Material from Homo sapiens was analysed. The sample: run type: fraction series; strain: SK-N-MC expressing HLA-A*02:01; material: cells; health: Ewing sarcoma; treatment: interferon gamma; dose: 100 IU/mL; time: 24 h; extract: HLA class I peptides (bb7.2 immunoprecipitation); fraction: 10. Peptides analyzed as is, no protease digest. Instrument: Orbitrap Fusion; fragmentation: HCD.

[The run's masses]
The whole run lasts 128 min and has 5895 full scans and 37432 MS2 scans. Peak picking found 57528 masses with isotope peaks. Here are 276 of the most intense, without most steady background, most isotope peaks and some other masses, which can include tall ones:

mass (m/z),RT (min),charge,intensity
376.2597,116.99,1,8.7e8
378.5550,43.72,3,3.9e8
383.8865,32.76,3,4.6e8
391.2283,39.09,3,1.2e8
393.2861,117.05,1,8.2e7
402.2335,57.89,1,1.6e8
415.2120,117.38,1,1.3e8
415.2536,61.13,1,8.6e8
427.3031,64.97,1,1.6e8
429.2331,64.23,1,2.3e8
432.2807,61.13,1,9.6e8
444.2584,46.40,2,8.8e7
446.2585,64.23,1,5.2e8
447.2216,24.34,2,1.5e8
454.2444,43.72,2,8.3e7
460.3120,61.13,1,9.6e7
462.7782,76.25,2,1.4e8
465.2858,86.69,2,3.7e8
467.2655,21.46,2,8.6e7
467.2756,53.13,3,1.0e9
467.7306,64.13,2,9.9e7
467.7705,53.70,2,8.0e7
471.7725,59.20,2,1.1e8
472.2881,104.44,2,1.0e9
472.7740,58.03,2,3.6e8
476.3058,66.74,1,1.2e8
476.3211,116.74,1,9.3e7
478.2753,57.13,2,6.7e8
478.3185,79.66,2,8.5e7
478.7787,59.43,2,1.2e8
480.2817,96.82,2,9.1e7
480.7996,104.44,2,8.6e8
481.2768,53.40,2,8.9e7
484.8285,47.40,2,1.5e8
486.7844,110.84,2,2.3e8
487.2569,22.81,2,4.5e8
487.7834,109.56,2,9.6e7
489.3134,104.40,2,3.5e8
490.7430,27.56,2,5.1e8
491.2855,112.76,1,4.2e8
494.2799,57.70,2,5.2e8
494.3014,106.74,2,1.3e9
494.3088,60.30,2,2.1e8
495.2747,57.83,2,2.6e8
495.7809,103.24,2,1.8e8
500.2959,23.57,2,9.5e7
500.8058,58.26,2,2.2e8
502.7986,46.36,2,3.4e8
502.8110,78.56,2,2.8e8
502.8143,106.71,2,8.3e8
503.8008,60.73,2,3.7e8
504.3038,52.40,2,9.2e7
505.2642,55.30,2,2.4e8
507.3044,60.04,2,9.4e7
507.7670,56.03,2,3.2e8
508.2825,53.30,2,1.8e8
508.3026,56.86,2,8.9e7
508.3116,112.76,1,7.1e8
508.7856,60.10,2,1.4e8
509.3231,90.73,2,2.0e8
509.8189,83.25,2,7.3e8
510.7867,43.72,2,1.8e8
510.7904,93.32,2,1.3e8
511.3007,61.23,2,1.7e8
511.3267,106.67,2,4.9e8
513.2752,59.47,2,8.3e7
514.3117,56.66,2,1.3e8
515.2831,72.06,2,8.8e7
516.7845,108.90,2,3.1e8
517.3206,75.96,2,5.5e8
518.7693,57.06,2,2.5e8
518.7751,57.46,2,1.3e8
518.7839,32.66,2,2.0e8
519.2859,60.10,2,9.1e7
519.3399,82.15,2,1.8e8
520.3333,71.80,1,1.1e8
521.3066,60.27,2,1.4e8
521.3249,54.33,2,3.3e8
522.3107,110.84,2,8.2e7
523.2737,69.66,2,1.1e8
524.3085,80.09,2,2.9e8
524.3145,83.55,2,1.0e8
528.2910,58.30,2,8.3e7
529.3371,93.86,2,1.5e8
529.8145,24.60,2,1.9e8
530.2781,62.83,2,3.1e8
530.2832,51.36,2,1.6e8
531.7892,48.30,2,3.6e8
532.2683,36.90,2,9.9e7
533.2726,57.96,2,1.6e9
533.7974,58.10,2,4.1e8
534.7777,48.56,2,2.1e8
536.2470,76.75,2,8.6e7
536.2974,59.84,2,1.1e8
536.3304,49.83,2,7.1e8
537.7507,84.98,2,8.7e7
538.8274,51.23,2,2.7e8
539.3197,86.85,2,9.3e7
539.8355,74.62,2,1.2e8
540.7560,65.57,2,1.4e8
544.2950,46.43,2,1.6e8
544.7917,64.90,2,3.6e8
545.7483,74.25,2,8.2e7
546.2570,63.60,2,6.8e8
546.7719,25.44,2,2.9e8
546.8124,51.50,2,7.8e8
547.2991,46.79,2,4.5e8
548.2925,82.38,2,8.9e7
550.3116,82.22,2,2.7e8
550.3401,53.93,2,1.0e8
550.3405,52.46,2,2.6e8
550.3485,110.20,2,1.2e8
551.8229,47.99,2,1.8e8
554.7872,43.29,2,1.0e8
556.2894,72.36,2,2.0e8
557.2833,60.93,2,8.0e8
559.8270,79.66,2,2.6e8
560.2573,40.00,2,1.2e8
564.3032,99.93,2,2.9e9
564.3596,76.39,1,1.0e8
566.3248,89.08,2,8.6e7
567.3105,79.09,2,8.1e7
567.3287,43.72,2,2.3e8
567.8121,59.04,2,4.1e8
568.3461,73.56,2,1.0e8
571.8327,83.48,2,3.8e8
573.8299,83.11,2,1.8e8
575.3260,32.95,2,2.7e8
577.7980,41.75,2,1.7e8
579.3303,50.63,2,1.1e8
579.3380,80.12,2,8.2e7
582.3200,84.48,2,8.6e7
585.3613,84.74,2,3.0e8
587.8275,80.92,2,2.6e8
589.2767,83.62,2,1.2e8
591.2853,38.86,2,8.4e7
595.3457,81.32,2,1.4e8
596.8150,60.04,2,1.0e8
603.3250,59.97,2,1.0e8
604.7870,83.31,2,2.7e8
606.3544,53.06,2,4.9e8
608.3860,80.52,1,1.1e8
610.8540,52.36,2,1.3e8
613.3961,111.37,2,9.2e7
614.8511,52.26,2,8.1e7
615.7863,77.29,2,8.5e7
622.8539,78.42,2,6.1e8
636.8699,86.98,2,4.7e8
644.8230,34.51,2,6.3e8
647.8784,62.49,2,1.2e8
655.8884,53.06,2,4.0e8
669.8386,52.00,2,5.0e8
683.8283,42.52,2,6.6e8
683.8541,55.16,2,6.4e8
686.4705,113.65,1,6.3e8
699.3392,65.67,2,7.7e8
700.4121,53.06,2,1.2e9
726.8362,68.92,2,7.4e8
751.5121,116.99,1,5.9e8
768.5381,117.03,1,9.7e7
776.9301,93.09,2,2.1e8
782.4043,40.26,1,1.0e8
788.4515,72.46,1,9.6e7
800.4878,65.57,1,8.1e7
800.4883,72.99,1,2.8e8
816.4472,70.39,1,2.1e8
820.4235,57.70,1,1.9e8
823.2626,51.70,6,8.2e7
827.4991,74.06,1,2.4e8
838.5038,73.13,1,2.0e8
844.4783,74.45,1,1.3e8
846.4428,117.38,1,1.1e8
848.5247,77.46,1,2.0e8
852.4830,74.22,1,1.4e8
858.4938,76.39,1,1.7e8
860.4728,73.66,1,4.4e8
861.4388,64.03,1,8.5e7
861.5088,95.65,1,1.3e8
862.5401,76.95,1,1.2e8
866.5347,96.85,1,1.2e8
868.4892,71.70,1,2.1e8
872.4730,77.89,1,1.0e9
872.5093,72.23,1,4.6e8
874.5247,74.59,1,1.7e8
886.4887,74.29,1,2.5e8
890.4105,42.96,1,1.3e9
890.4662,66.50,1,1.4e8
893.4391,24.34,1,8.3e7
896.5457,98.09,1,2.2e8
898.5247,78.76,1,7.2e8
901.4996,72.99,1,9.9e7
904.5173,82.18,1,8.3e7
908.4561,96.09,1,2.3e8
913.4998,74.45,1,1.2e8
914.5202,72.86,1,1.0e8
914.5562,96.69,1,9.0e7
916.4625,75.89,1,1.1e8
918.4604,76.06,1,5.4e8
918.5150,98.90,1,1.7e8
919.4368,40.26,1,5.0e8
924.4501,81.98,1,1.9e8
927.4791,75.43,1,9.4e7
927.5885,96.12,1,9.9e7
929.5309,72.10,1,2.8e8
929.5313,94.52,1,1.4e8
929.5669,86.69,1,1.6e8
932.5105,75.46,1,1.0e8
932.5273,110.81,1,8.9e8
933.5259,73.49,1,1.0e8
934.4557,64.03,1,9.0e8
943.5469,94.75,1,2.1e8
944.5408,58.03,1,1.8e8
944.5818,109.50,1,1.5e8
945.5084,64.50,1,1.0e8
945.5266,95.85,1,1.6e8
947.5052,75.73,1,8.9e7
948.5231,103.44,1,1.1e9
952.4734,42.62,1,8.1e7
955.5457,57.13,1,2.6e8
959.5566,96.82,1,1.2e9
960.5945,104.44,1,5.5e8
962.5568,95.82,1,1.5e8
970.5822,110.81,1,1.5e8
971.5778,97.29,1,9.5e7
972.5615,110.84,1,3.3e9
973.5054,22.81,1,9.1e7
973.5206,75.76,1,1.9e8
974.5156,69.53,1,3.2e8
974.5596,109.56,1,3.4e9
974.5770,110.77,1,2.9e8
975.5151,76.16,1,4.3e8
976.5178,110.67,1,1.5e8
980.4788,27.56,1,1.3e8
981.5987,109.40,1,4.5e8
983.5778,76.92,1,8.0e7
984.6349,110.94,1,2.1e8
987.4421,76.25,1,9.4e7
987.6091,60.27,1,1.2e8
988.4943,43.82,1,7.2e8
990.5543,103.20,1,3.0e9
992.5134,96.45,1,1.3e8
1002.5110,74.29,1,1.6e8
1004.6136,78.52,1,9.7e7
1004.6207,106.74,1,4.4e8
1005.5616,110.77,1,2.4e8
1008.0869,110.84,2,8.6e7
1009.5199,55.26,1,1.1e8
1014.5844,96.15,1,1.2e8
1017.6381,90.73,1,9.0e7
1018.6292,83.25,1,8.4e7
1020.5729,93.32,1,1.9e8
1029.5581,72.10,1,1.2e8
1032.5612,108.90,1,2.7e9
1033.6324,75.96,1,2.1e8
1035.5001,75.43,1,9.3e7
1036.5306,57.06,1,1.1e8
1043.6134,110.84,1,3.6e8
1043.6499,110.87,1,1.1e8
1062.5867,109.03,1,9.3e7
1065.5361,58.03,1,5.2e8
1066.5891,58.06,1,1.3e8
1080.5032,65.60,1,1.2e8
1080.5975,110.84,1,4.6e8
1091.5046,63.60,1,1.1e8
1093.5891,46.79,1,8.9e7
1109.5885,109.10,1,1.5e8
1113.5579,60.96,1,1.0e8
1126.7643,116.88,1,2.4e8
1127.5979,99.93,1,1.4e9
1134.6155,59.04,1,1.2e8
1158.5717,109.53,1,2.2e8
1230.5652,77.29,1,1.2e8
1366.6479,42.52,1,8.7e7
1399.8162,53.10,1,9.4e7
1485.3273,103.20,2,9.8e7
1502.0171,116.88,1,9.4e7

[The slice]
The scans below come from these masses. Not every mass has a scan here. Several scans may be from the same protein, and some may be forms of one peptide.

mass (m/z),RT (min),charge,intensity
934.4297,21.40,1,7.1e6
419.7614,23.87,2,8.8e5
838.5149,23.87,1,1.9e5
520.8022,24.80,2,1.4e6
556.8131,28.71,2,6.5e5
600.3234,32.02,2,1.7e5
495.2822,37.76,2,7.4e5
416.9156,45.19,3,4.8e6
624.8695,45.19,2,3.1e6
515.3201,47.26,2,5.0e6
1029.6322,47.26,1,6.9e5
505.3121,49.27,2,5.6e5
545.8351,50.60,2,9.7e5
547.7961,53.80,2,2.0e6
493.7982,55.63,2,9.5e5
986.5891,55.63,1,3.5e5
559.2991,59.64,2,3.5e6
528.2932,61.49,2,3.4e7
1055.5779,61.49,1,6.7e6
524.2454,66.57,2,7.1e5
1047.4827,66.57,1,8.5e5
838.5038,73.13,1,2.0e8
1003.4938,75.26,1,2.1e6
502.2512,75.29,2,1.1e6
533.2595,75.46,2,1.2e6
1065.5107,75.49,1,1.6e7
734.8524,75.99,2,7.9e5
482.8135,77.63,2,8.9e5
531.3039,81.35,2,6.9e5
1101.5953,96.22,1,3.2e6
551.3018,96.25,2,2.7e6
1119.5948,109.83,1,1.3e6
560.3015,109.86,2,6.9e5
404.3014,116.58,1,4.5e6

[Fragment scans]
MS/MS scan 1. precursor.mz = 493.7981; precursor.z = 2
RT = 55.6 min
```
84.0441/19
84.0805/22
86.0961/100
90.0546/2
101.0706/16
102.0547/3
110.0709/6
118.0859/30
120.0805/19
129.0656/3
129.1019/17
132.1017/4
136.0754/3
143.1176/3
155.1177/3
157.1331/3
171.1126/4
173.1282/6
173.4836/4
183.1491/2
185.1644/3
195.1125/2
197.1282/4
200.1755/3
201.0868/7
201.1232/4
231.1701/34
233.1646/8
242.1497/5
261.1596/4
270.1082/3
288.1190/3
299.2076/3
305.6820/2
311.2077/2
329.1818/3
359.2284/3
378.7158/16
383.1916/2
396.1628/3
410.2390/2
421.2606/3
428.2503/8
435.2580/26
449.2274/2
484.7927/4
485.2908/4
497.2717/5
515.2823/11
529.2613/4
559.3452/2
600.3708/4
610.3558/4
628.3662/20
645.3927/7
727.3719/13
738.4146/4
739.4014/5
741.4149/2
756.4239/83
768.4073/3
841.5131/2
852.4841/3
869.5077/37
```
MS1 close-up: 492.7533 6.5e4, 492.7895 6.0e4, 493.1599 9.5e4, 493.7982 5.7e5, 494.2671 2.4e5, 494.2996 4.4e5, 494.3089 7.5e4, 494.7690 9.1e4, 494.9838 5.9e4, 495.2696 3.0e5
Peak annotations:
- y1, 118.0859
- y2, 231.1701
- y3, 359.2284
- y5, 559.3452
- b3, 299.2076
- b4, 428.2503
- b5, 515.2823
- b6, 628.3662
- b7, 756.4239
- b7^2, 378.7158
- b8, 869.5077
- b8^2, 435.2580
- y7-H2O, 741.4149
- b4-H2O, 410.2390
- b5-H2O, 497.2717
- b6-H2O, 610.3558
- b6-H2O^2, 305.6820
- b7-H2O, 738.4146
- b7-NH3, 739.4014
- b8-NH3, 852.4841
- a2, 200.1755
- a6, 600.3708
- a8, 841.5131
- parent-H2O^2, 484.7927
- internal VA-CO, 143.1176
- internal VA, 171.1126
- internal SL-CO, 173.1282
- internal AE, 201.0868
- internal SL, 201.1232
- internal LQ, 242.1497
- internal AES-H2O, 270.1082
- internal AES, 288.1190
- internal SLQ, 329.1818
- imm(E-H2O), 84.0441
- imm(K-NH3), 84.0805
- imm(L/I), 86.0961
- imm(Q), 101.0706
- imm(E), 102.0547
- parent-H2O^2 13C, 485.2908
Likeliest peptide: KVAESLQLV (confidence 99%)

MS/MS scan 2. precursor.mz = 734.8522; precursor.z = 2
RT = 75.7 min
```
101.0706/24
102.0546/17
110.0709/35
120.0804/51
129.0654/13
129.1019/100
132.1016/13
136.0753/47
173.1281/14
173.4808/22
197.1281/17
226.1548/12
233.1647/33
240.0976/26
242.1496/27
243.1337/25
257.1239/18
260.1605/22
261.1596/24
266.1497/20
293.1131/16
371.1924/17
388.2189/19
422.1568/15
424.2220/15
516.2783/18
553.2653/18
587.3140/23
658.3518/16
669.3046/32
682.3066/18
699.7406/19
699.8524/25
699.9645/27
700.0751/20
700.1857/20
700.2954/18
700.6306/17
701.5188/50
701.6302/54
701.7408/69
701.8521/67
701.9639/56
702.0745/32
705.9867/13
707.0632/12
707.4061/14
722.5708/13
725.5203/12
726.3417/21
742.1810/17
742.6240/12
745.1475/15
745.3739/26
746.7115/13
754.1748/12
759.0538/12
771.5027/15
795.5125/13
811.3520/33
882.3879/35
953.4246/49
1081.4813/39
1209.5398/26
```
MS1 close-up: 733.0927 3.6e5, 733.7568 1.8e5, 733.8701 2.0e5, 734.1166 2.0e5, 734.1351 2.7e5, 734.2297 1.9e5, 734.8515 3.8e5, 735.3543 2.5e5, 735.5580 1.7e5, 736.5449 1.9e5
Peak annotations:
- y1, 132.1016
- y2, 260.1605
- y3, 388.2189
- y4, 516.2783
- y5, 587.3140
- y6, 658.3518
- b2, 261.1596
- b3, 424.2220
- b4, 553.2653
- b5, 682.3066
- b6, 811.3520
- b7, 882.3879
- b8, 953.4246
- b9, 1081.4813
- b10, 1209.5398
- y2-H2O, 242.1496
- y2-NH3, 243.1337
- y3-NH3, 371.1924
- a2, 233.1647
- parent-NH3^2, 726.3417
- internal YEE, 422.1568
- imm(Q), 101.0706
- imm(E), 102.0546
- imm(F), 120.0804
- imm(Y), 136.0753
Likeliest peptide: FLYEEEAAQQQL (confidence 99%)

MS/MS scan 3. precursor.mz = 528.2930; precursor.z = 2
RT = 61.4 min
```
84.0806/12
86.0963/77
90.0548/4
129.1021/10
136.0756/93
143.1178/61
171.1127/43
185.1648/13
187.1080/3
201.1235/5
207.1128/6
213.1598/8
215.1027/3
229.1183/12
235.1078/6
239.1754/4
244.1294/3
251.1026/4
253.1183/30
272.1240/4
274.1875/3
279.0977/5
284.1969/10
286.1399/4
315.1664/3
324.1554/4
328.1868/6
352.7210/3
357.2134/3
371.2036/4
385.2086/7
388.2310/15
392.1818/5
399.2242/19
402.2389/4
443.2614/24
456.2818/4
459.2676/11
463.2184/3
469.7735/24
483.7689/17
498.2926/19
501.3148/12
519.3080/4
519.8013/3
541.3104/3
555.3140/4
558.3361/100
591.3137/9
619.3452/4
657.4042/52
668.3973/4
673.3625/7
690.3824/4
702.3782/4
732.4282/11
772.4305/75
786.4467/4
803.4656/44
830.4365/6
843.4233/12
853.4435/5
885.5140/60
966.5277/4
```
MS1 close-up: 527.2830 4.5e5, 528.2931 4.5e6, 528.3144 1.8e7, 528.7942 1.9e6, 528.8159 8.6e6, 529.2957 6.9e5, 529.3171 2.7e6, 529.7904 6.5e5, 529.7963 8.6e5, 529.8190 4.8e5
Peak annotations:
- y1, 90.0548
- y2, 253.1183
- y3, 324.1554
- y7, 843.4233
- b2, 213.1598
- b4, 456.2818
- b5, 619.3452
- b6, 732.4282
- b7, 803.4656
- b7^2, 402.2389
- b8, 966.5277
- b8^2, 483.7689
- y2-H2O, 235.1078
- b7-NH3, 786.4467
- a2, 185.1648
- internal LKD, 357.2134
- internal DYI, 392.1818
- internal DYIA, 463.2184
- imm(K-NH3), 84.0806
- imm(L/I), 86.0963
- imm(Y), 136.0756
Likeliest peptide: VLKDYIAYA (confidence 99%)

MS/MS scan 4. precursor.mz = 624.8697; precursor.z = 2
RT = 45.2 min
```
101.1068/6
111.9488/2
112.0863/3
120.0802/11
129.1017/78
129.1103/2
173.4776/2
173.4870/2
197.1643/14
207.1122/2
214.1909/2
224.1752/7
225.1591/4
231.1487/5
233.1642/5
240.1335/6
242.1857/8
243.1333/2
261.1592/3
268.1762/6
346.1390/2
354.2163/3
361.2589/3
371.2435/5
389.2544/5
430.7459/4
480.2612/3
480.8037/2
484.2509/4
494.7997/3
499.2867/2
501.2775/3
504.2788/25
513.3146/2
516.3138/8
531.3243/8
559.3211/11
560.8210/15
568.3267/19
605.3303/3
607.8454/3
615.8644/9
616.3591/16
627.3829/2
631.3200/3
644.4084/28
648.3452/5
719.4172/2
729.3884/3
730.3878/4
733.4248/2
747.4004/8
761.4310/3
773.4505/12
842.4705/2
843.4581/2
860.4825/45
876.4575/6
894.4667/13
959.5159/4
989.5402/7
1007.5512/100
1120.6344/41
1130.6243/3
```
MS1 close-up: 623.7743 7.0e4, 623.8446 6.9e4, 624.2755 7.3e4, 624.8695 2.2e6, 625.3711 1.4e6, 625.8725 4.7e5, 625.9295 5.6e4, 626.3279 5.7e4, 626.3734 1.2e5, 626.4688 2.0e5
Peak annotations:
- y4, 516.3138
- y5, 644.4084
- y6, 773.4505
- y7, 860.4825
- y7^2, 430.7459
- y8, 1007.5512
- y8^2, 504.2788
- y9, 1120.6344
- y9^2, 560.8210
- b2, 242.1857
- b3, 389.2544
- b5, 605.3303
- b6, 733.4248
- b8^2, 494.7997
- b9^2, 559.3211
- y2-H2O, 243.1333
- y4-NH3, 499.2867
- y5-NH3, 627.3829
- y7-H2O, 842.4705
- y7-NH3, 843.4581
- y8-H2O, 989.5402
- b2-H2O, 224.1752
- b2-NH3, 225.1591
- b3-H2O, 371.2435
- a1, 101.1068
- a2, 214.1909
- a3, 361.2589
- parent-H2O^2, 615.8644
- parent-NH3^2, 616.3591
- internal LF-CO, 233.1642
- internal LF, 261.1592
- internal SEKR, 501.2775
- internal EKRV, 513.3146
- imm(R-NH3), 112.0863
- imm(F), 120.0802
Likeliest peptide: KLFSEKRVEL (confidence 99%)

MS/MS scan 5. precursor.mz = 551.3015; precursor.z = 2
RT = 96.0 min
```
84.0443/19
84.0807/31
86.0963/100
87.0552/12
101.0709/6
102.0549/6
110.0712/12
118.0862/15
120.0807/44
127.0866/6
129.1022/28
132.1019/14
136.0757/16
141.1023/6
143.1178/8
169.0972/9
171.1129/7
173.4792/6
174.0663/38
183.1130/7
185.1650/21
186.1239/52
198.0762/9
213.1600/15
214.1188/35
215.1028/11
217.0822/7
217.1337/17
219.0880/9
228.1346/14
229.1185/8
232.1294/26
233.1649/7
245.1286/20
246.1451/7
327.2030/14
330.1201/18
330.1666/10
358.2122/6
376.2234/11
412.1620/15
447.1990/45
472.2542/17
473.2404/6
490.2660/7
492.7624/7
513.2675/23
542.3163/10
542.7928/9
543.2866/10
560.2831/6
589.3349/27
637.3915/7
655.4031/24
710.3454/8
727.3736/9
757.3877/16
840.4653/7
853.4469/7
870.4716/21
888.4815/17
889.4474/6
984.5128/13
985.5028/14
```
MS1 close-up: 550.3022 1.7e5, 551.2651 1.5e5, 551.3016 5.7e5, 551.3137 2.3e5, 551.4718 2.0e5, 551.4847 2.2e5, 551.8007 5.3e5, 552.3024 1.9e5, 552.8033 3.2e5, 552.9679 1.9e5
Peak annotations:
- y1, 118.0862
- y2, 232.1294
- y5, 589.3349
- y8, 888.4815
- b2, 214.1188
- b3, 327.2030
- b5, 513.2675
- b7, 757.3877
- b8, 870.4716
- b9, 984.5128
- y2-NH3, 215.1028
- b8-NH3, 853.4469
- a1, 87.0552
- a2, 186.1239
- parent-NH3^2, 542.7928
- internal IG-CO, 143.1178
- internal IG, 171.1129
- internal VI-CO, 185.1650
- internal VI, 213.1600
- internal PF-CO, 217.1337
- internal LN, 228.1346
- internal PF, 245.1286
- internal PFL, 358.2122
- internal PFLN, 472.2542
- imm(E-H2O), 84.0443
- imm(L/I), 86.0963
- imm(E), 102.0549
- imm(F), 120.0807
Likeliest peptide: NVIGEPFLNV (confidence 99%)

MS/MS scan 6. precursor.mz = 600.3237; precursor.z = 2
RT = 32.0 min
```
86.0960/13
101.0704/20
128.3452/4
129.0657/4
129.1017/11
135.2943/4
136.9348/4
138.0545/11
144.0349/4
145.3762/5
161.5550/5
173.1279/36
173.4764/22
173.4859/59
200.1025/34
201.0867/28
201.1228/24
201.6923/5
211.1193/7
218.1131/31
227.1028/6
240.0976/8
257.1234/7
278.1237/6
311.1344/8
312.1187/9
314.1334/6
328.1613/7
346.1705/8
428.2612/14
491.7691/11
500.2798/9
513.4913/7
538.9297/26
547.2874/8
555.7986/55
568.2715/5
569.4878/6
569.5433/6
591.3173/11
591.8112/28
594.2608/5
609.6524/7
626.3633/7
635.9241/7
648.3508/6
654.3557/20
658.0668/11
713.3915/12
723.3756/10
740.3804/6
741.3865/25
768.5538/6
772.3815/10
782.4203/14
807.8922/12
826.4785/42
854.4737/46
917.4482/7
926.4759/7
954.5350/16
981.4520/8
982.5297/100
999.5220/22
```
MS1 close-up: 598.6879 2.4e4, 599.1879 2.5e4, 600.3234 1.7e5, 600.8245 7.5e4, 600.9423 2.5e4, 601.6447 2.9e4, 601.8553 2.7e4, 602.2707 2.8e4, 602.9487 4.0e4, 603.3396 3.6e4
Peak annotations:
- y2, 218.1131
- y3, 346.1705
- y7, 772.3815
- y9, 999.5220
- b2, 201.1228
- b4, 428.2612
- b6, 654.3557
- b7, 741.3865
- b8, 854.4737
- b9, 982.5297
- b9^2, 491.7691
- b10^2, 555.7986
- y2-H2O, 200.1025
- y2-NH3, 201.0867
- y3-H2O, 328.1613
- b7-H2O, 723.3756
- b10-NH3^2, 547.2874
- a2, 173.1279
- a6, 626.3633
- a7, 713.3915
- a8, 826.4785
- a9, 954.5350
- parent-H2O^2, 591.3173
- parent-NH3^2, 591.8112
- internal PE, 227.1028
- internal QQ, 257.1234
- internal PES, 314.1334
- imm(L/I), 86.0960
- imm(Q), 101.0704
Likeliest peptide: TVARPESLQQA (confidence 99%)

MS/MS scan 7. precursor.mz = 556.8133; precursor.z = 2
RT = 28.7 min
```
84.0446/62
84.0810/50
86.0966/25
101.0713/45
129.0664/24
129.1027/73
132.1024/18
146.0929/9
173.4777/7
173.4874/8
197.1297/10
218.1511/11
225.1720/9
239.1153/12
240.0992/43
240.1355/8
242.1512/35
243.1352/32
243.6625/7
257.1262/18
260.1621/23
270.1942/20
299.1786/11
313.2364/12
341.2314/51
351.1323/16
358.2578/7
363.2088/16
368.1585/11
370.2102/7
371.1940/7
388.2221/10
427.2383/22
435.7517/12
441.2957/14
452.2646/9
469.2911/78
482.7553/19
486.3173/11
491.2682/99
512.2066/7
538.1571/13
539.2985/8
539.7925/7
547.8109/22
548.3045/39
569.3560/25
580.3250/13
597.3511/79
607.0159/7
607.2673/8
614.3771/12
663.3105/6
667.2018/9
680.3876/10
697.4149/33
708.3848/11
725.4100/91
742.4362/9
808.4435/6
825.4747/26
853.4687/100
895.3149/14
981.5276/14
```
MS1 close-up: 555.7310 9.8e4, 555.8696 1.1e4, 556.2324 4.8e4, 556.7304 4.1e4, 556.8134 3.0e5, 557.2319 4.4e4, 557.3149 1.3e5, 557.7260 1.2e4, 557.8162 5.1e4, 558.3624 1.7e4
Peak annotations:
- y1, 132.1024
- y2, 260.1621
- y3, 388.2221
- b2, 270.1942
- b3, 341.2314
- b4, 469.2911
- b5, 597.3511
- b5^2, 299.1786
- b6, 725.4100
- b6^2, 363.2088
- b7, 853.4687
- b7^2, 427.2383
- b8, 981.5276
- b8^2, 491.2682
- y2-H2O, 242.1512
- y2-NH3, 243.1352
- y3-H2O, 370.2102
- y3-NH3, 371.1940
- b4-NH3, 452.2646
- b5-NH3, 580.3250
- b6-NH3, 708.3848
- b8-NH3^2, 482.7553
- a3, 313.2364
- a4, 441.2957
- a5, 569.3560
- a6, 697.4149
- a7, 825.4747
- parent-H2O^2, 547.8109
- parent-NH3^2, 548.3045
- internal QQ, 257.1262
- imm(Q-NH3), 84.0446
- imm(L/I), 86.0966
- imm(Q), 101.0713
Likeliest peptide: RLAQQQQQL (confidence 99%)

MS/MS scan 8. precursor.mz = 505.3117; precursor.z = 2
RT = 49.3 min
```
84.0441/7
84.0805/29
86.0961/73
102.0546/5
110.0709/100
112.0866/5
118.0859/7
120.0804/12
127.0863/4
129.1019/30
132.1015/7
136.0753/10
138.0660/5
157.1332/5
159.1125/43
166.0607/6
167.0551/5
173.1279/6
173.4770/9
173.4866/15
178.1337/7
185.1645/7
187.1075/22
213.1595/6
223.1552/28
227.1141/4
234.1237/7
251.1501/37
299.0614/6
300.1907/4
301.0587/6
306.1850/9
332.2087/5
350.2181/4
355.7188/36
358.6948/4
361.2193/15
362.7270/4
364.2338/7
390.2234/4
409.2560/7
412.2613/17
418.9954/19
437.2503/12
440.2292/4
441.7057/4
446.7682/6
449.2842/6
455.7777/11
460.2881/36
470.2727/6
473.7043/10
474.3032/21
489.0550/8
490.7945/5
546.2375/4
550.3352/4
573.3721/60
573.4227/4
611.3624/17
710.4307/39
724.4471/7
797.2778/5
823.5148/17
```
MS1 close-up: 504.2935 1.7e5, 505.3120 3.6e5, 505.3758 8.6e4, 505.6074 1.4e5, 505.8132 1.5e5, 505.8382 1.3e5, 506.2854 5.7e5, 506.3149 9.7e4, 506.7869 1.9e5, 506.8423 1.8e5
Peak annotations:
- y1, 118.0859
- y3, 361.2193
- y4, 460.2881
- y5, 573.3721
- y6, 710.4307
- y6^2, 355.7188
- y7, 823.5148
- y7^2, 412.2613
- b2, 187.1075
- b3, 300.1907
- b4, 437.2503
- b5, 550.3352
- b8^2, 446.7682
- a2, 159.1125
- a4, 409.2560
- internal VL-CO, 185.1645
- internal VL, 213.1595
- internal LH-CO, 223.1552
- internal LH, 251.1501
- internal VLH, 350.2181
- internal LHI, 364.2338
- imm(L/I), 86.0961
- imm(H), 110.0709
- imm(R-NH3), 112.0866
Likeliest peptide: SVLHIVSRV (confidence 99%)

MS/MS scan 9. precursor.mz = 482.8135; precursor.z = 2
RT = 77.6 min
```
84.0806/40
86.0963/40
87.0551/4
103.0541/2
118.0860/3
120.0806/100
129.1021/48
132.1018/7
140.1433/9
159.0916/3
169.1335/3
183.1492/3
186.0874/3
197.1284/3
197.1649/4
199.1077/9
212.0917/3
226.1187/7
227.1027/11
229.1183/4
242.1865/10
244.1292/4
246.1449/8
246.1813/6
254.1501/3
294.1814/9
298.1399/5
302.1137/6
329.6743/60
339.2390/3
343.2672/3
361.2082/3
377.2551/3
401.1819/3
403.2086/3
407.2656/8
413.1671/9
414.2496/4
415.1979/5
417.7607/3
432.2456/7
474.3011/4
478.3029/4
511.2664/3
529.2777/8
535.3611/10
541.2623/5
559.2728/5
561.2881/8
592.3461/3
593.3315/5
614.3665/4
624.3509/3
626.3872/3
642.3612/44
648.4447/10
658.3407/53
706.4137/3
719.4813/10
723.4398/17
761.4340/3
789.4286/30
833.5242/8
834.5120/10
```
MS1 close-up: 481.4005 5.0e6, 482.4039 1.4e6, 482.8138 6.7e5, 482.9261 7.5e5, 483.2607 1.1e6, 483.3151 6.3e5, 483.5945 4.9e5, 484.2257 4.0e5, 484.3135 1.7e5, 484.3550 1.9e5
Peak annotations:
- y1, 132.1018
- y2, 246.1449
- y6, 626.3872
- y7, 723.4398
- b2, 242.1865
- b3, 339.2390
- b5, 535.3611
- b6, 648.4447
- b7, 719.4813
- b8, 833.5242
- y2-NH3, 229.1183
- y7-NH3, 706.4137
- parent-NH3^2, 474.3011
- imm(K-NH3), 84.0806
- imm(L/I), 86.0963
- imm(N), 87.0551
Likeliest peptide: KLPPVLANL (confidence 99%)
Likely interfering peptide: KVWDLFPEADKV, 3+, precursor 482.93. Ions: y1 118.0860, y2 246.1813, y3 361.2082, b3 414.2496, y4 432.2456, b4 529.2777, y5 561.2881, b5 642.3612, y6 658.3407, b6 789.4286

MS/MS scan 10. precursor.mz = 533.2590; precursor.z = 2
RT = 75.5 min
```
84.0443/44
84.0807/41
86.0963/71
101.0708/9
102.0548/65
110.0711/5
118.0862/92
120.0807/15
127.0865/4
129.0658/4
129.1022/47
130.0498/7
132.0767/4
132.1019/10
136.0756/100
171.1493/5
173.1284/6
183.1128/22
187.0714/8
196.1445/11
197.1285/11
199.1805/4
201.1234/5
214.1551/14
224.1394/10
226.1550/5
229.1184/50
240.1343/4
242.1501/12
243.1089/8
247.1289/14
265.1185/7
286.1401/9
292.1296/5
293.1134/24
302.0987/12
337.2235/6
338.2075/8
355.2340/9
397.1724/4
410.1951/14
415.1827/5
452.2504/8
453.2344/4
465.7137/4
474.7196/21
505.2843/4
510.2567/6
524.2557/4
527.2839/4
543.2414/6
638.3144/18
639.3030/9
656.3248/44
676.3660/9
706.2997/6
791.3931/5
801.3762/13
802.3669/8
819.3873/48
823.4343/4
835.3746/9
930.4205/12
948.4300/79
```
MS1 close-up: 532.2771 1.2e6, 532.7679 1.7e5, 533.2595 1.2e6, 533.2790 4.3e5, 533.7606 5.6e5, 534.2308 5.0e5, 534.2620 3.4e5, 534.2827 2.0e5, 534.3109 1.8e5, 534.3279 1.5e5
Peak annotations:
- y1, 118.0862
- y2, 247.1289
- y3, 410.1951
- b2, 242.1501
- b3, 355.2340
- b5, 527.2839
- b6, 656.3248
- b7, 819.3873
- b8, 948.4300
- y2-H2O, 229.1184
- b2-H2O, 224.1394
- b3-H2O, 337.2235
- b3-NH3, 338.2075
- b4-H2O, 452.2504
- b4-NH3, 453.2344
- b5-NH3, 510.2567
- b6-H2O, 638.3144
- b6-NH3, 639.3030
- b7-H2O, 801.3762
- b7-NH3, 802.3669
- b8-H2O, 930.4205
- a1, 101.0708
- a2, 214.1551
- a7, 791.3931
- parent-H2O^2, 524.2557
- internal GE, 187.0714
- internal EY-CO, 265.1185
- internal LDG, 286.1401
- internal EY, 293.1134
- internal DGE, 302.0987
- internal LDGE, 415.1827
- imm(E-H2O), 84.0443
- imm(L/I), 86.0963
- imm(E), 102.0548
- imm(Y), 136.0756
Likeliest peptide: QLLDGEYEV (confidence 99%)

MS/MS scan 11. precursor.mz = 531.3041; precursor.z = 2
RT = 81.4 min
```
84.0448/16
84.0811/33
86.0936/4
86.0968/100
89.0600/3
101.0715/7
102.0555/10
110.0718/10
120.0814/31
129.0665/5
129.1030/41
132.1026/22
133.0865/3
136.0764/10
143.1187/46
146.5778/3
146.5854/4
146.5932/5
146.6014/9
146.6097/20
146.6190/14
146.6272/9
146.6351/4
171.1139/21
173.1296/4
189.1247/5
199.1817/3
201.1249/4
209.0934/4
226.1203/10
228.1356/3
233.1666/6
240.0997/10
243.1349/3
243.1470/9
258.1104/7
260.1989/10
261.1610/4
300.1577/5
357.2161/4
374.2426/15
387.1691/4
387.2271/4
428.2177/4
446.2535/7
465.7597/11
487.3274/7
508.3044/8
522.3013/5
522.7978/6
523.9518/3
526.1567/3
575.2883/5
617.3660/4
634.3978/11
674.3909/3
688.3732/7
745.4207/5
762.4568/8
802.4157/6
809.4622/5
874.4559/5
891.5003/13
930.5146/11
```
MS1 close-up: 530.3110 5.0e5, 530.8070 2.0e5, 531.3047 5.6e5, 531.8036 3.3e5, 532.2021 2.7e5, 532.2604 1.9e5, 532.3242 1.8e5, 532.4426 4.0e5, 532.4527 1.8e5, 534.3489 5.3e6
Peak annotations:
- y1, 132.1026
- y2, 260.1989
- y3, 374.2426
- y4, 487.3274
- y5, 634.3978
- y6, 762.4568
- y7, 891.5003
- y7^2, 446.2535
- b2, 171.1139
- b3, 300.1577
- b4, 428.2177
- b5, 575.2883
- b6, 688.3732
- b7, 802.4157
- b8, 930.5146
- b8^2, 465.7597
- y3-NH3, 357.2161
- y5-NH3, 617.3660
- a2, 143.1187
- parent-H2O^2, 522.3013
- parent-NH3^2, 522.7978
- internal IN, 228.1356
- internal FI-CO, 233.1666
- internal EQ-H2O, 240.0997
- internal LE, 243.1349
- internal NK, 243.1470
- internal EQ, 258.1104
- internal FI, 261.1610
- imm(E-H2O), 84.0448
- imm(K-NH3), 84.0811
- imm(L/I), 86.0968
- imm(Q), 101.0715
- imm(E), 102.0555
- imm(F), 120.0814
Likeliest peptide: GLEQFINKI (confidence 99%)

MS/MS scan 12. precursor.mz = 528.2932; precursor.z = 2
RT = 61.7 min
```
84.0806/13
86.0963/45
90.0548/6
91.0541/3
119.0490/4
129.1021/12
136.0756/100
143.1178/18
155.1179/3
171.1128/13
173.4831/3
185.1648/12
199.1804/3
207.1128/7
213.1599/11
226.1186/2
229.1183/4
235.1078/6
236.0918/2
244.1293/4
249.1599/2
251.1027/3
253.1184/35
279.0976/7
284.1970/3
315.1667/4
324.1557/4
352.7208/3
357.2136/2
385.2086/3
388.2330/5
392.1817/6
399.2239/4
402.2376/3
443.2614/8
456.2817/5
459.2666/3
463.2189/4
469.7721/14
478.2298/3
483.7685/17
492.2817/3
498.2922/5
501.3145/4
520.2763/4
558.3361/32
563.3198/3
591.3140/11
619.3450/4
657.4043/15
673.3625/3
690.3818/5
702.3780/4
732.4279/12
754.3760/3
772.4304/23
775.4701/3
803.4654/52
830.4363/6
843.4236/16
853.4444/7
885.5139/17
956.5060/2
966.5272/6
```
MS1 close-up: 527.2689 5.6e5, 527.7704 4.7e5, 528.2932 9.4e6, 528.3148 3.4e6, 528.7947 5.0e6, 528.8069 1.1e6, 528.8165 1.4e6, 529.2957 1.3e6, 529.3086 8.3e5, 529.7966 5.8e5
Same precursor as scan 3 and at about the same time. Shared peaks include that scan's b7, b7^2, b8, b8^2, y1, y2, y3 and y7.
Peak annotations:
- y1, 90.0548
- y2, 253.1184
- y3, 324.1557
- y7, 843.4236
- y8, 956.5060
- b2, 213.1599
- b4, 456.2817
- b5, 619.3450
- b6, 732.4279
- b7, 803.4654
- b7^2, 402.2376
- b8, 966.5272
- b8^2, 483.7685
- y2-H2O, 235.1078
- a2, 185.1648
- a7, 775.4701
- internal KD, 244.1293
- internal DY-CO, 251.1027
- internal DY, 279.0976
- internal LKD, 357.2136
- internal DYI, 392.1817
- internal DYIA, 463.2189
- internal LKDY, 520.2763
- imm(K-NH3), 84.0806
- imm(L/I), 86.0963
- imm(Y), 136.0756
Likeliest peptide: VLKDYIAYA (confidence 99%)

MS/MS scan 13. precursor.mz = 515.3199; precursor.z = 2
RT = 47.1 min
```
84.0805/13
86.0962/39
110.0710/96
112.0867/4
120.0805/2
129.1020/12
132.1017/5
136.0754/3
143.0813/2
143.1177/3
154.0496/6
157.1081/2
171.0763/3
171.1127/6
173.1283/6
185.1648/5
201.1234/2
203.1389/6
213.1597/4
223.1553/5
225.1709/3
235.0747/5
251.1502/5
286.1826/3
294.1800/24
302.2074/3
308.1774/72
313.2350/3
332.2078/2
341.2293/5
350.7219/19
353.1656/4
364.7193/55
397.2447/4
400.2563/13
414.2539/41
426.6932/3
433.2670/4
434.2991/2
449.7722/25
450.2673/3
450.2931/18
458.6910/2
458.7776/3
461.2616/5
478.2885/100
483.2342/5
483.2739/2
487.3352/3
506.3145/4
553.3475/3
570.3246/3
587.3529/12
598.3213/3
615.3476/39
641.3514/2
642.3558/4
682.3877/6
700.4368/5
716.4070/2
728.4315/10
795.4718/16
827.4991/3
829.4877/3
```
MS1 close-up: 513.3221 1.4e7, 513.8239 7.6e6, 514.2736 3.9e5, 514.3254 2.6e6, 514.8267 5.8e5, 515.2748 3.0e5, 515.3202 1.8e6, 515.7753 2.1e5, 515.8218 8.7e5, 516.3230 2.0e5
Peak annotations:
- y1, 132.1017
- y2, 203.1389
- y3, 302.2074
- b3, 341.2293
- b4, 478.2885
- b5, 615.3476
- b5^2, 308.1774
- b6, 728.4315
- b6^2, 364.7193
- b7, 827.4991
- b7^2, 414.2539
- b8^2, 449.7722
- b4-NH3, 461.2616
- b5-NH3, 598.3213
- a3, 313.2350
- a4, 450.2931
- a5, 587.3529
- a6, 700.4368
- parent-H2O^2, 506.3145
- internal VA-CO, 143.1177
- internal VA, 171.1127
- internal LV-CO, 185.1648
- internal LV, 213.1597
- internal HL-CO, 223.1553
- internal HL, 251.1502
- imm(L/I), 86.0962
- imm(H), 110.0710
- imm(R-NH3), 112.0867
Likeliest peptide: RLAHHLVAL (confidence 99%)

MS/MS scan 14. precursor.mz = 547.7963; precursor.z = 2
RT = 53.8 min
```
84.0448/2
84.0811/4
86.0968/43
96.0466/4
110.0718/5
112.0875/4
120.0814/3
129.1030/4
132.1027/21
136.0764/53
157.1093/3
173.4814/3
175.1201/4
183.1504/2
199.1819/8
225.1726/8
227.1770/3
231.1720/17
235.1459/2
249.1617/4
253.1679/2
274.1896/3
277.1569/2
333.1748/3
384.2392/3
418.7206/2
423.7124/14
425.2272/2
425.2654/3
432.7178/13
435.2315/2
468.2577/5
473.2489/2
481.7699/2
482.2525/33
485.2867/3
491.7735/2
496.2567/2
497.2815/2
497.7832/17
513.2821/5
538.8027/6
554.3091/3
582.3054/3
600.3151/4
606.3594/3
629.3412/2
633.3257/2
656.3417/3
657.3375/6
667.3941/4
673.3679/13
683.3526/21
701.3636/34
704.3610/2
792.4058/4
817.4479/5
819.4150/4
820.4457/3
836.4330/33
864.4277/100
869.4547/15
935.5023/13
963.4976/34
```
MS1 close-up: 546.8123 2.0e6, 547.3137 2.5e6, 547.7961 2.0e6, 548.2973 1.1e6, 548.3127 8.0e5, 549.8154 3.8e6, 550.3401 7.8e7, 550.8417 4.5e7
Peak annotations:
- y1, 132.1027
- y2, 231.1720
- b3, 384.2392
- b4, 513.2821
- b5, 600.3151
- b6, 701.3636
- b7, 864.4277
- b7^2, 432.7178
- b8, 963.4976
- b8^2, 482.2525
- b2-NH3, 253.1679
- b4-NH3, 496.2567
- b5-H2O, 582.3054
- b6-H2O, 683.3526
- b7-H2O^2, 423.7124
- b8-H2O^2, 473.2489
- a4, 485.2867
- a6, 673.3679
- a7, 836.4330
- a8, 935.5023
- imm(E-H2O), 84.0448
- imm(L/I), 86.0968
- imm(R-NH3), 112.0875
- imm(Y), 136.0764
Likeliest peptide: RLNESTYVL (confidence 99%)
Likely interfering peptide: LISDLEHRL, 2+, precursor 548.31. Ions: b2 227.1770, y3 425.2654, y4 554.3091, y5 667.3941, y7 869.4547

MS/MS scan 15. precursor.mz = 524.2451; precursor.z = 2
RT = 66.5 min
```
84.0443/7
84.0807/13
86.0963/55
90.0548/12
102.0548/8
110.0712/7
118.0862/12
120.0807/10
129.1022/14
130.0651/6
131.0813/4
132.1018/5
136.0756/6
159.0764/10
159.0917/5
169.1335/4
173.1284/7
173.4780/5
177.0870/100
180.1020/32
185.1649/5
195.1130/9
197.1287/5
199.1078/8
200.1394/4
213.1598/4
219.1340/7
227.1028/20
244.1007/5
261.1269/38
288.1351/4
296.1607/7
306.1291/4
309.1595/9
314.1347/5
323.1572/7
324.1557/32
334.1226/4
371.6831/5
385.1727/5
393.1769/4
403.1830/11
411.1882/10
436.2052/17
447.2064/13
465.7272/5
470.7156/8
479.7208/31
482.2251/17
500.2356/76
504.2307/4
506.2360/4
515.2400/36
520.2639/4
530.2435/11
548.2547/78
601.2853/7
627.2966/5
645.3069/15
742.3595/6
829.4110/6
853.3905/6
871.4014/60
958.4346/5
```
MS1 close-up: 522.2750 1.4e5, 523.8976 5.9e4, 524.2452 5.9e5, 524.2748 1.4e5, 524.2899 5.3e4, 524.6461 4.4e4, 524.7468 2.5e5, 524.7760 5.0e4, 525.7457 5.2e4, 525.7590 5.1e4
Peak annotations:
- y1, 90.0548
- y2, 177.0870
- y3, 306.1291
- y4, 403.1830
- y5, 500.2356
- y6, 601.2853
- b2, 261.1269
- b3, 447.2064
- b4, 548.2547
- b5, 645.3069
- b6, 742.3595
- b7, 871.4014
- b8, 958.4346
- y2-H2O, 159.0764
- y4-H2O, 385.1727
- y5-H2O, 482.2251
- b2-CH4SO, 197.1287
- b4-H2O, 530.2435
- b5-H2O, 627.2966
- b7-H2O, 853.3905
- parent-H2O^2, 515.2400
- internal PP, 195.1130
- internal TP, 199.1078
- internal PE, 227.1028
- internal WT, 288.1351
- internal TPP, 296.1607
- internal PES, 314.1347
- internal PPE, 324.1557
- internal M[+15.9949]W, 334.1226
- internal PPES, 411.1882
- imm(E-H2O), 84.0443
- imm(L/I), 86.0963
- imm(E), 102.0548
- imm(W), 159.0917
Likeliest peptide: IM[+15.9949]WTPPESA (confidence 99%)

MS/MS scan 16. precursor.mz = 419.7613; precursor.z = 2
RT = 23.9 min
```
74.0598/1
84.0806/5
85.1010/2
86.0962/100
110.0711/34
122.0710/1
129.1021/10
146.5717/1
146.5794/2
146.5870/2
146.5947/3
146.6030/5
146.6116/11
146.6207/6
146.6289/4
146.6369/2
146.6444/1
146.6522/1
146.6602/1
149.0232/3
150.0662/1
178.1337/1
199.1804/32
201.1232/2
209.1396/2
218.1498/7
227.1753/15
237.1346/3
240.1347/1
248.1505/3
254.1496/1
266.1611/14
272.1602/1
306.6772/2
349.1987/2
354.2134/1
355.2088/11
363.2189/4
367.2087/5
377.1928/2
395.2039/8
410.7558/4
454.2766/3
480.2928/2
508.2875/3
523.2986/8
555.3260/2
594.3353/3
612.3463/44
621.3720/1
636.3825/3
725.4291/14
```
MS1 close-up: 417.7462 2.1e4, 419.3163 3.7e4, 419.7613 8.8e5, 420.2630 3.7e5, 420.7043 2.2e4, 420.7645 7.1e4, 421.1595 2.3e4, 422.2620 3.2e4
Peak annotations:
- y2, 218.1498
- y3, 355.2088
- y4, 454.2766
- y5, 555.3260
- y6, 612.3463
- y6^2, 306.6772
- y7, 725.4291
- y7^2, 363.2189
- b2, 227.1753
- b6, 621.3720
- y2-NH3, 201.1232
- y6-H2O, 594.3353
- y7-H2O^2, 354.2134
- a2, 199.1804
- parent-H2O^2, 410.7558
- internal VH-CO, 209.1396
- internal VH, 237.1346
- internal LGT-H2O, 254.1496
- internal HK, 266.1611
- internal LGT, 272.1602
- internal GTVH, 395.2039
- imm(T), 74.0598
- imm(K-NH3), 84.0806
- imm(L/I), 86.0962
- imm(H), 110.0711
Likeliest peptide: ILGTVHKA (confidence 99%)

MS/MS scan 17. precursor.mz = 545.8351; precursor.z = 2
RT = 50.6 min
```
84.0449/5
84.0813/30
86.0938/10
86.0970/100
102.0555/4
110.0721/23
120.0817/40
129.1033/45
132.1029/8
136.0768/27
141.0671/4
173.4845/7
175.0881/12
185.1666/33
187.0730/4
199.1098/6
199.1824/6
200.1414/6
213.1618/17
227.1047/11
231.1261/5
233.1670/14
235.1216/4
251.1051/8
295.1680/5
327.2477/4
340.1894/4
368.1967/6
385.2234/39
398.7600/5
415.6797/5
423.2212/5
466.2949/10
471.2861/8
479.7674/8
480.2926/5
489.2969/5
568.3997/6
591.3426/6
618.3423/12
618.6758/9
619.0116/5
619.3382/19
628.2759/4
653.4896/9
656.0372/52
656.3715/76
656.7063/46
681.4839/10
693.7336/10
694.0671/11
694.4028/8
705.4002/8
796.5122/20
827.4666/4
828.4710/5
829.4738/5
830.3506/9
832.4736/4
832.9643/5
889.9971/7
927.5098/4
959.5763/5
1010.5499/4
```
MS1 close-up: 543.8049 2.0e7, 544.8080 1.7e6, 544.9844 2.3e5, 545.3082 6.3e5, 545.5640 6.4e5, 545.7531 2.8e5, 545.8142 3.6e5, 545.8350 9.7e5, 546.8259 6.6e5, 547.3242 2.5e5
Peak annotations:
- y1, 132.1029
- y2, 295.1680
- b2, 213.1618
- b5, 568.3997
- b6, 681.4839
- b7, 796.5122
- b7^2, 398.7600
- b8, 959.5763
- b8^2, 480.2926
- b8-H2O^2, 471.2861
- a2, 185.1666
- a6, 653.4896
- imm(K-NH3), 84.0813
- imm(L/I), 86.0970
- imm(Y), 136.0768
Likeliest peptide: VLRKAIDYI (confidence 98%)

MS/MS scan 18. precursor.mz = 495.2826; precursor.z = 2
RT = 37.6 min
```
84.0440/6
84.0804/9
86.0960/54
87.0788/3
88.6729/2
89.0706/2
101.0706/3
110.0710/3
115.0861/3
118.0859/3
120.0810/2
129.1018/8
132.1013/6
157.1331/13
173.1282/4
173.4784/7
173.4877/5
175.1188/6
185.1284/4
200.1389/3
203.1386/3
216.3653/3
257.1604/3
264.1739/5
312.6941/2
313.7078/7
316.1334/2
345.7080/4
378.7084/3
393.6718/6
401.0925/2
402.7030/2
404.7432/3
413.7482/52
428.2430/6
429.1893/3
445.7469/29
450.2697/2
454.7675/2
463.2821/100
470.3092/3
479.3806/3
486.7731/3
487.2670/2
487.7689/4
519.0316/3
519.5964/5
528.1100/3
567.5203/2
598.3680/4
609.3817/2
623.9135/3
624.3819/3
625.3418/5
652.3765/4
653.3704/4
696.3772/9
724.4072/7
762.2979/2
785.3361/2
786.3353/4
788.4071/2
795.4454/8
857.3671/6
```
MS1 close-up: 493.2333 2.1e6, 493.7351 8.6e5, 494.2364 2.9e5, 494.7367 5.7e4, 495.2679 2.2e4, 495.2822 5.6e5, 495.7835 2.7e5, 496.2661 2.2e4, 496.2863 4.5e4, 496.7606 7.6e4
Peak annotations: none made
Likeliest peptide: no reliable match

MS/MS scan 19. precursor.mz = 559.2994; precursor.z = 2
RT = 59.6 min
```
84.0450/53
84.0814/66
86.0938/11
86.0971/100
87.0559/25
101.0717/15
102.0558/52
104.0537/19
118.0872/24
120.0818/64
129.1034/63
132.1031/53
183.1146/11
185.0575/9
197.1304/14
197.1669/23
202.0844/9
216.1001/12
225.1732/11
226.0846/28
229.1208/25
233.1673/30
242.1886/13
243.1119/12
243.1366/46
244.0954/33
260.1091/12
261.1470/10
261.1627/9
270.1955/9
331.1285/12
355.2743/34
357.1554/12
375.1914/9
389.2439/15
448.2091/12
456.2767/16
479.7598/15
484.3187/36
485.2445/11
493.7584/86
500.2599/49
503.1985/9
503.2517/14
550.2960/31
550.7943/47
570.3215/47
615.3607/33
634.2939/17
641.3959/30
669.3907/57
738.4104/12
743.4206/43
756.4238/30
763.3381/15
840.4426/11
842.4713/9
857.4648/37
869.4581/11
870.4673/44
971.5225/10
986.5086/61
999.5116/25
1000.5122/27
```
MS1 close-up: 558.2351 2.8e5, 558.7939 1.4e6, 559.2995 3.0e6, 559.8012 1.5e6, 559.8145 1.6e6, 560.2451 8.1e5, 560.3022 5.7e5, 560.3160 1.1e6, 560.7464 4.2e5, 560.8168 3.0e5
Peak annotations:
- y1, 132.1031
- y2, 261.1470
- y3, 375.1914
- y4, 503.2517
- y5, 634.2939
- y6, 763.3381
- b2, 242.1886
- b3, 355.2743
- b4, 484.3187
- b5, 615.3607
- b6, 743.4206
- b7, 857.4648
- b8, 986.5086
- b8^2, 493.7584
- y2-H2O, 243.1366
- y4-H2O, 485.2445
- b7-NH3, 840.4426
- parent-H2O^2, 550.2960
- parent-NH3^2, 550.7943
- internal NE-CO, 216.1001
- internal NE-H2O, 226.0846
- internal QN, 243.1119
- internal NE, 244.0954
- internal MQ, 260.1091
- internal EMQN, 503.1985
- imm(E-H2O), 84.0450
- imm(K-NH3), 84.0814
- imm(L/I), 86.0971
- imm(N), 87.0559
- imm(Q), 101.0717
- imm(E), 102.0558
- imm(M), 104.0537
Likeliest peptide: KILEMQNEL (confidence 99%)
Likely interfering peptide: RLWNVSNEV, 2+, precursor 558.79. Ions: y1 118.0872, b2 270.1955, y4 448.2091, b3 456.2767, b4 570.3215, b5 669.3907, b6 756.4238, b7 870.4673, b8 999.5116

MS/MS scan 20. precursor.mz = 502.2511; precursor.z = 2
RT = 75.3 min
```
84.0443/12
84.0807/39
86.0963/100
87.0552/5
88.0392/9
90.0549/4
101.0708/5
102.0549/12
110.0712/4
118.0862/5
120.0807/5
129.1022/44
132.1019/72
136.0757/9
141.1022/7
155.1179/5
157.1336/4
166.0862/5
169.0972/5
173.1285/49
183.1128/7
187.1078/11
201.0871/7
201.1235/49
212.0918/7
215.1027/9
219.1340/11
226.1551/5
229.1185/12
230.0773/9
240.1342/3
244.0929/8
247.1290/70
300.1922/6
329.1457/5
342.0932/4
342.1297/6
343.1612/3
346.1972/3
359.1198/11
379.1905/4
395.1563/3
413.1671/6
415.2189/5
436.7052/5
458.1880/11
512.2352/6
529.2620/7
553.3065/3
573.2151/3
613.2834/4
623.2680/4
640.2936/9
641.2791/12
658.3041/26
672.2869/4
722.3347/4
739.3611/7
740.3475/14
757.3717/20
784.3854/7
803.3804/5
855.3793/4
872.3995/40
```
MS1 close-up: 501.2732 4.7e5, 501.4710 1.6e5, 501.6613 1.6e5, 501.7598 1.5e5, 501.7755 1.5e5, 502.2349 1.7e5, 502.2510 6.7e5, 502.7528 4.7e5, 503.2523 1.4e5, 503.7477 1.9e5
Peak annotations:
- y1, 132.1019
- y2, 247.1290
- y3, 346.1972
- y7, 803.3804
- b2, 201.1235
- b3, 300.1922
- b4, 415.2189
- b5, 529.2620
- b6, 658.3041
- b7, 757.3717
- b8, 872.3995
- y2-H2O, 229.1185
- b2-H2O, 183.1128
- b5-NH3, 512.2352
- b6-H2O, 640.2936
- b6-NH3, 641.2791
- b7-H2O, 739.3611
- b7-NH3, 740.3475
- b8-NH3, 855.3793
- a2, 173.1285
- internal VD-CO, 187.1078
- internal VD, 215.1027
- internal DN, 230.0773
- internal NE, 244.0929
- internal VDN, 329.1457
- internal NEV, 343.1612
- internal DNE, 359.1198
- internal VDNE, 458.1880
- imm(E-H2O), 84.0443
- imm(L/I), 86.0963
- imm(N), 87.0552
- imm(D), 88.0392
- imm(E), 102.0549
Likeliest peptide: SLVDNEVDL (confidence 99%)

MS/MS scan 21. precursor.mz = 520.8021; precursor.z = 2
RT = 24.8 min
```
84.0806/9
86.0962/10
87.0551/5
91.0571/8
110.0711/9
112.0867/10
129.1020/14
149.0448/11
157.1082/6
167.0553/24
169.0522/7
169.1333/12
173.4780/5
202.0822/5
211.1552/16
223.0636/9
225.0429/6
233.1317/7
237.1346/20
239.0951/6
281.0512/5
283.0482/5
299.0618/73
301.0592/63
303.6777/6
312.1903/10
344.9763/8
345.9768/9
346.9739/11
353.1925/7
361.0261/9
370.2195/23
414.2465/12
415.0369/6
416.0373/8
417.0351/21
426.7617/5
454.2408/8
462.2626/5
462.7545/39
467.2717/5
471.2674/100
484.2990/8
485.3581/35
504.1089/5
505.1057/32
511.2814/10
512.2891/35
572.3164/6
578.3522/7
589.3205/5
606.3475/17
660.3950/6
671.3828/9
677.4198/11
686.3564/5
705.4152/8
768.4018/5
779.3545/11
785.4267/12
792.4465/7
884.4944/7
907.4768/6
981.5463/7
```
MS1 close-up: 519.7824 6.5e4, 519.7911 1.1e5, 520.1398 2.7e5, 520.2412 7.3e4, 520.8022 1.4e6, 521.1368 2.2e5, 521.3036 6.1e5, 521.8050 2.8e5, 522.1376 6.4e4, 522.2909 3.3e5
Peak annotations: none made
Likeliest peptide: unidentified

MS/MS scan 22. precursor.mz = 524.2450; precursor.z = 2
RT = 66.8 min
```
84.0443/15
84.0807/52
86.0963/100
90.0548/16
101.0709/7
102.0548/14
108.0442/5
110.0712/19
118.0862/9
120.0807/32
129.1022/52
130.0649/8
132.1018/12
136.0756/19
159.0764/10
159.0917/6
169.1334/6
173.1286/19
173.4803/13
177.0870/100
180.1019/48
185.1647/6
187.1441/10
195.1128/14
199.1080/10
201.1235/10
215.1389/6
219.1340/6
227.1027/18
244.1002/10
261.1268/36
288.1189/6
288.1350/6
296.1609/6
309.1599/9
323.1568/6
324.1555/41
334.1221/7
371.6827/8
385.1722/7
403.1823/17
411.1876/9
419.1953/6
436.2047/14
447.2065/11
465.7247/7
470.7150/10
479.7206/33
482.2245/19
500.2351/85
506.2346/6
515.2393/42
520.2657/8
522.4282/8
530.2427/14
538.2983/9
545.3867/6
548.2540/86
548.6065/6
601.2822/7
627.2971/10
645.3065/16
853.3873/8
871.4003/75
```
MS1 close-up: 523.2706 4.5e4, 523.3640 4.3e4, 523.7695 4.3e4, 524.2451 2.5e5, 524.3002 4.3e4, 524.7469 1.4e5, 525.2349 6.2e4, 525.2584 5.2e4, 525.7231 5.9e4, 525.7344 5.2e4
Same precursor as scan 15 and at about the same time. The peaks in common include that scan's b4, b5, b7, y1, y2, y4, y5 and y6.
Peak annotations:
- y1, 90.0548
- y2, 177.0870
- y4, 403.1823
- y5, 500.2351
- y6, 601.2822
- b2, 261.1268
- b3, 447.2065
- b4, 548.2540
- b5, 645.3065
- b7, 871.4003
- y2-H2O, 159.0764
- y3-H2O, 288.1189
- y4-H2O, 385.1722
- y5-H2O, 482.2245
- b4-H2O, 530.2427
- b5-H2O, 627.2971
- b7-H2O, 853.3873
- parent-H2O^2, 515.2393
- internal PP, 195.1128
- internal TP, 199.1080
- internal PE, 227.1027
- internal WT, 288.1350
- internal TPP, 296.1609
- internal PPE, 324.1555
- internal M[+15.9949]W, 334.1221
- internal PPES, 411.1876
- imm(E-H2O), 84.0443
- imm(L/I), 86.0963
- imm(E), 102.0548
- imm(W), 159.0917
Likeliest peptide: IM[+15.9949]WTPPESA (confidence 99%)

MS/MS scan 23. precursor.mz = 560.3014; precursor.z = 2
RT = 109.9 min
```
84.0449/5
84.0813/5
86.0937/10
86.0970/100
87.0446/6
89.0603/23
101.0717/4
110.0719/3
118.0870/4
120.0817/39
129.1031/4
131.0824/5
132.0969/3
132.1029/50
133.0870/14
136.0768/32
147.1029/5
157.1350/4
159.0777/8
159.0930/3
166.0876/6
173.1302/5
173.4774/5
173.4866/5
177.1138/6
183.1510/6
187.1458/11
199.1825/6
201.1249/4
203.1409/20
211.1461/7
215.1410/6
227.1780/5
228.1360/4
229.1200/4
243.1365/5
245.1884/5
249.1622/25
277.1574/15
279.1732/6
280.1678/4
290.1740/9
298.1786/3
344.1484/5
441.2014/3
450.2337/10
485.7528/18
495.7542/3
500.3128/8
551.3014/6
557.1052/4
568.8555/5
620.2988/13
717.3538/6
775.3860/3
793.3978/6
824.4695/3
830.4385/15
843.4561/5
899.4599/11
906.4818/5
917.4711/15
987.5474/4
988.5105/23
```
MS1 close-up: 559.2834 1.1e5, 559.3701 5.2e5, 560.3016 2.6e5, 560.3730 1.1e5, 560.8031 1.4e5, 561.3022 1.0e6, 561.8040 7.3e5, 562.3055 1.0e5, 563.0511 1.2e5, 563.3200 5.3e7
Peak annotations:
- y1, 132.1029
- y2, 203.1409
- y3, 290.1740
- y5, 500.3128
- y8, 843.4561
- b2, 277.1574
- b5, 620.2988
- b6, 717.3538
- b7, 830.4385
- b8, 917.4711
- b9, 988.5105
- b8-H2O, 899.4599
- a2, 249.1622
- parent-H2O^2, 551.3014
- internal SA-CO, 131.0824
- internal SA, 159.0777
- internal LS-CO, 173.1302
- internal PL-CO, 183.1510
- internal IL-CO, 199.1825
- internal LS, 201.1249
- internal PL, 211.1461
- internal IL, 227.1780
- internal LD, 229.1200
- internal PLS-H2O, 280.1678
- internal PLS, 298.1786
- internal LDD, 344.1484
- internal LDDP, 441.2014
- imm(L/I), 86.0970
- imm(Y), 136.0768
Likeliest peptide: YILDDPLSAL (confidence 99%)

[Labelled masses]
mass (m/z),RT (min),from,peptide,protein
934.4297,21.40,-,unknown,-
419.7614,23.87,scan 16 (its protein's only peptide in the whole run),ILGTVHKA,FBH1 (rests on one peptide)
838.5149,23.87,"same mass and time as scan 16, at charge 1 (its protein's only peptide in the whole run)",ILGTVHKA,FBH1 (rests on one peptide)
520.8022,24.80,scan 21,unknown,-
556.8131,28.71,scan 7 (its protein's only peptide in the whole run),RLAQQQQQL,RBM33 (rests on one peptide)
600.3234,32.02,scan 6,TVARPESLQQA,HELZ2
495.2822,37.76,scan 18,unknown,-
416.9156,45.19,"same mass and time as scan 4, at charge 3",KLFSEKRVEL,MCM4
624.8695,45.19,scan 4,KLFSEKRVEL,MCM4
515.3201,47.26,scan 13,RLAHHLVAL,MCM4
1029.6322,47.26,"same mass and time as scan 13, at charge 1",RLAHHLVAL,MCM4
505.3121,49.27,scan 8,SVLHIVSRV,ABCC5
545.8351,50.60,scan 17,VLRKAIDYI,SREBF2 (or a close relative)
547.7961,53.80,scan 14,RLNESTYVL,HELZ2
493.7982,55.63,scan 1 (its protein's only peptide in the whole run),KVAESLQLV,DPAGT1 (rests on one peptide)
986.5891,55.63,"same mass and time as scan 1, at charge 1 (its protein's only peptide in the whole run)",KVAESLQLV,DPAGT1 (rests on one peptide)
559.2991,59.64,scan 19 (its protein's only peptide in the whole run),KILEMQNEL,BICD1 (rests on one peptide)
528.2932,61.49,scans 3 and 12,VLKDYIAYA,MCM4
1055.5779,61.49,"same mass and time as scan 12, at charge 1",VLKDYIAYA,MCM4
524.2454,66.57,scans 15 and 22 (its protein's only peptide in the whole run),IM[+15.9949]WTPPESA,FN1 (rests on one peptide)
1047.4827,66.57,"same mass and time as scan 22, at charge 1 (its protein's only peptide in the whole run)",IM[+15.9949]WTPPESA,FN1 (rests on one peptide)
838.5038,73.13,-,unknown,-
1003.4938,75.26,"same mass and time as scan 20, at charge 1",SLVDNEVDL,SREBF2
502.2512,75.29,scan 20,SLVDNEVDL,SREBF2
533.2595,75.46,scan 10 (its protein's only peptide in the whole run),QLLDGEYEV,SUZ12 (rests on one peptide)
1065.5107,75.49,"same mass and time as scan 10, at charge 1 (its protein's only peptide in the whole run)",QLLDGEYEV,SUZ12 (rests on one peptide)
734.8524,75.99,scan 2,FLYEEEAAQQQL,HELZ2
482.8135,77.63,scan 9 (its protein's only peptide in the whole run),KLPPVLANL,PPP1R10 (rests on one peptide)
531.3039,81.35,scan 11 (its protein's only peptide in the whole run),GLEQFINKI,SNX12 (rests on one peptide)
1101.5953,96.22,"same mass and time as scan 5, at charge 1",NVIGEPFLNV,MCM4
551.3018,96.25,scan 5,NVIGEPFLNV,MCM4
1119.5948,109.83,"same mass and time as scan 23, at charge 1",YILDDPLSAL,ABCC5
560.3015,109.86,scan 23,YILDDPLSAL,ABCC5
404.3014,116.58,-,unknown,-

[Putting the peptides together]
- Scans 2, 6 and 14: 3 peptides of 3'-5' exoribonuclease HELZ2 (HELZ2, Q9BYK8). These scans cover residues 40-48, 596-607 and 1344-1354 of its 2896 residues.
- Scans 3, 4, 5, 12 and 13: 4 peptides of DNA replication licensing factor MCM4 (MCM4, P33991). These scans cover residues 201-210, 439-448, 661-669 and 686-694 of its 863 residues.
- Scans 8 and 23: 2 peptides of ATP-binding cassette sub-family C member 5 (ABCC5, O15440). These scans cover residues 706-715 and 1026-1034 of its 1437 residues.
- Scans 17 and 20: 2 peptides of Sterol regulatory element-binding protein 2 (SREBF2, Q12772). These scans cover residues 369-377 and 411-419 of its 1141 residues. 1 of the peptides could also come from a close relative.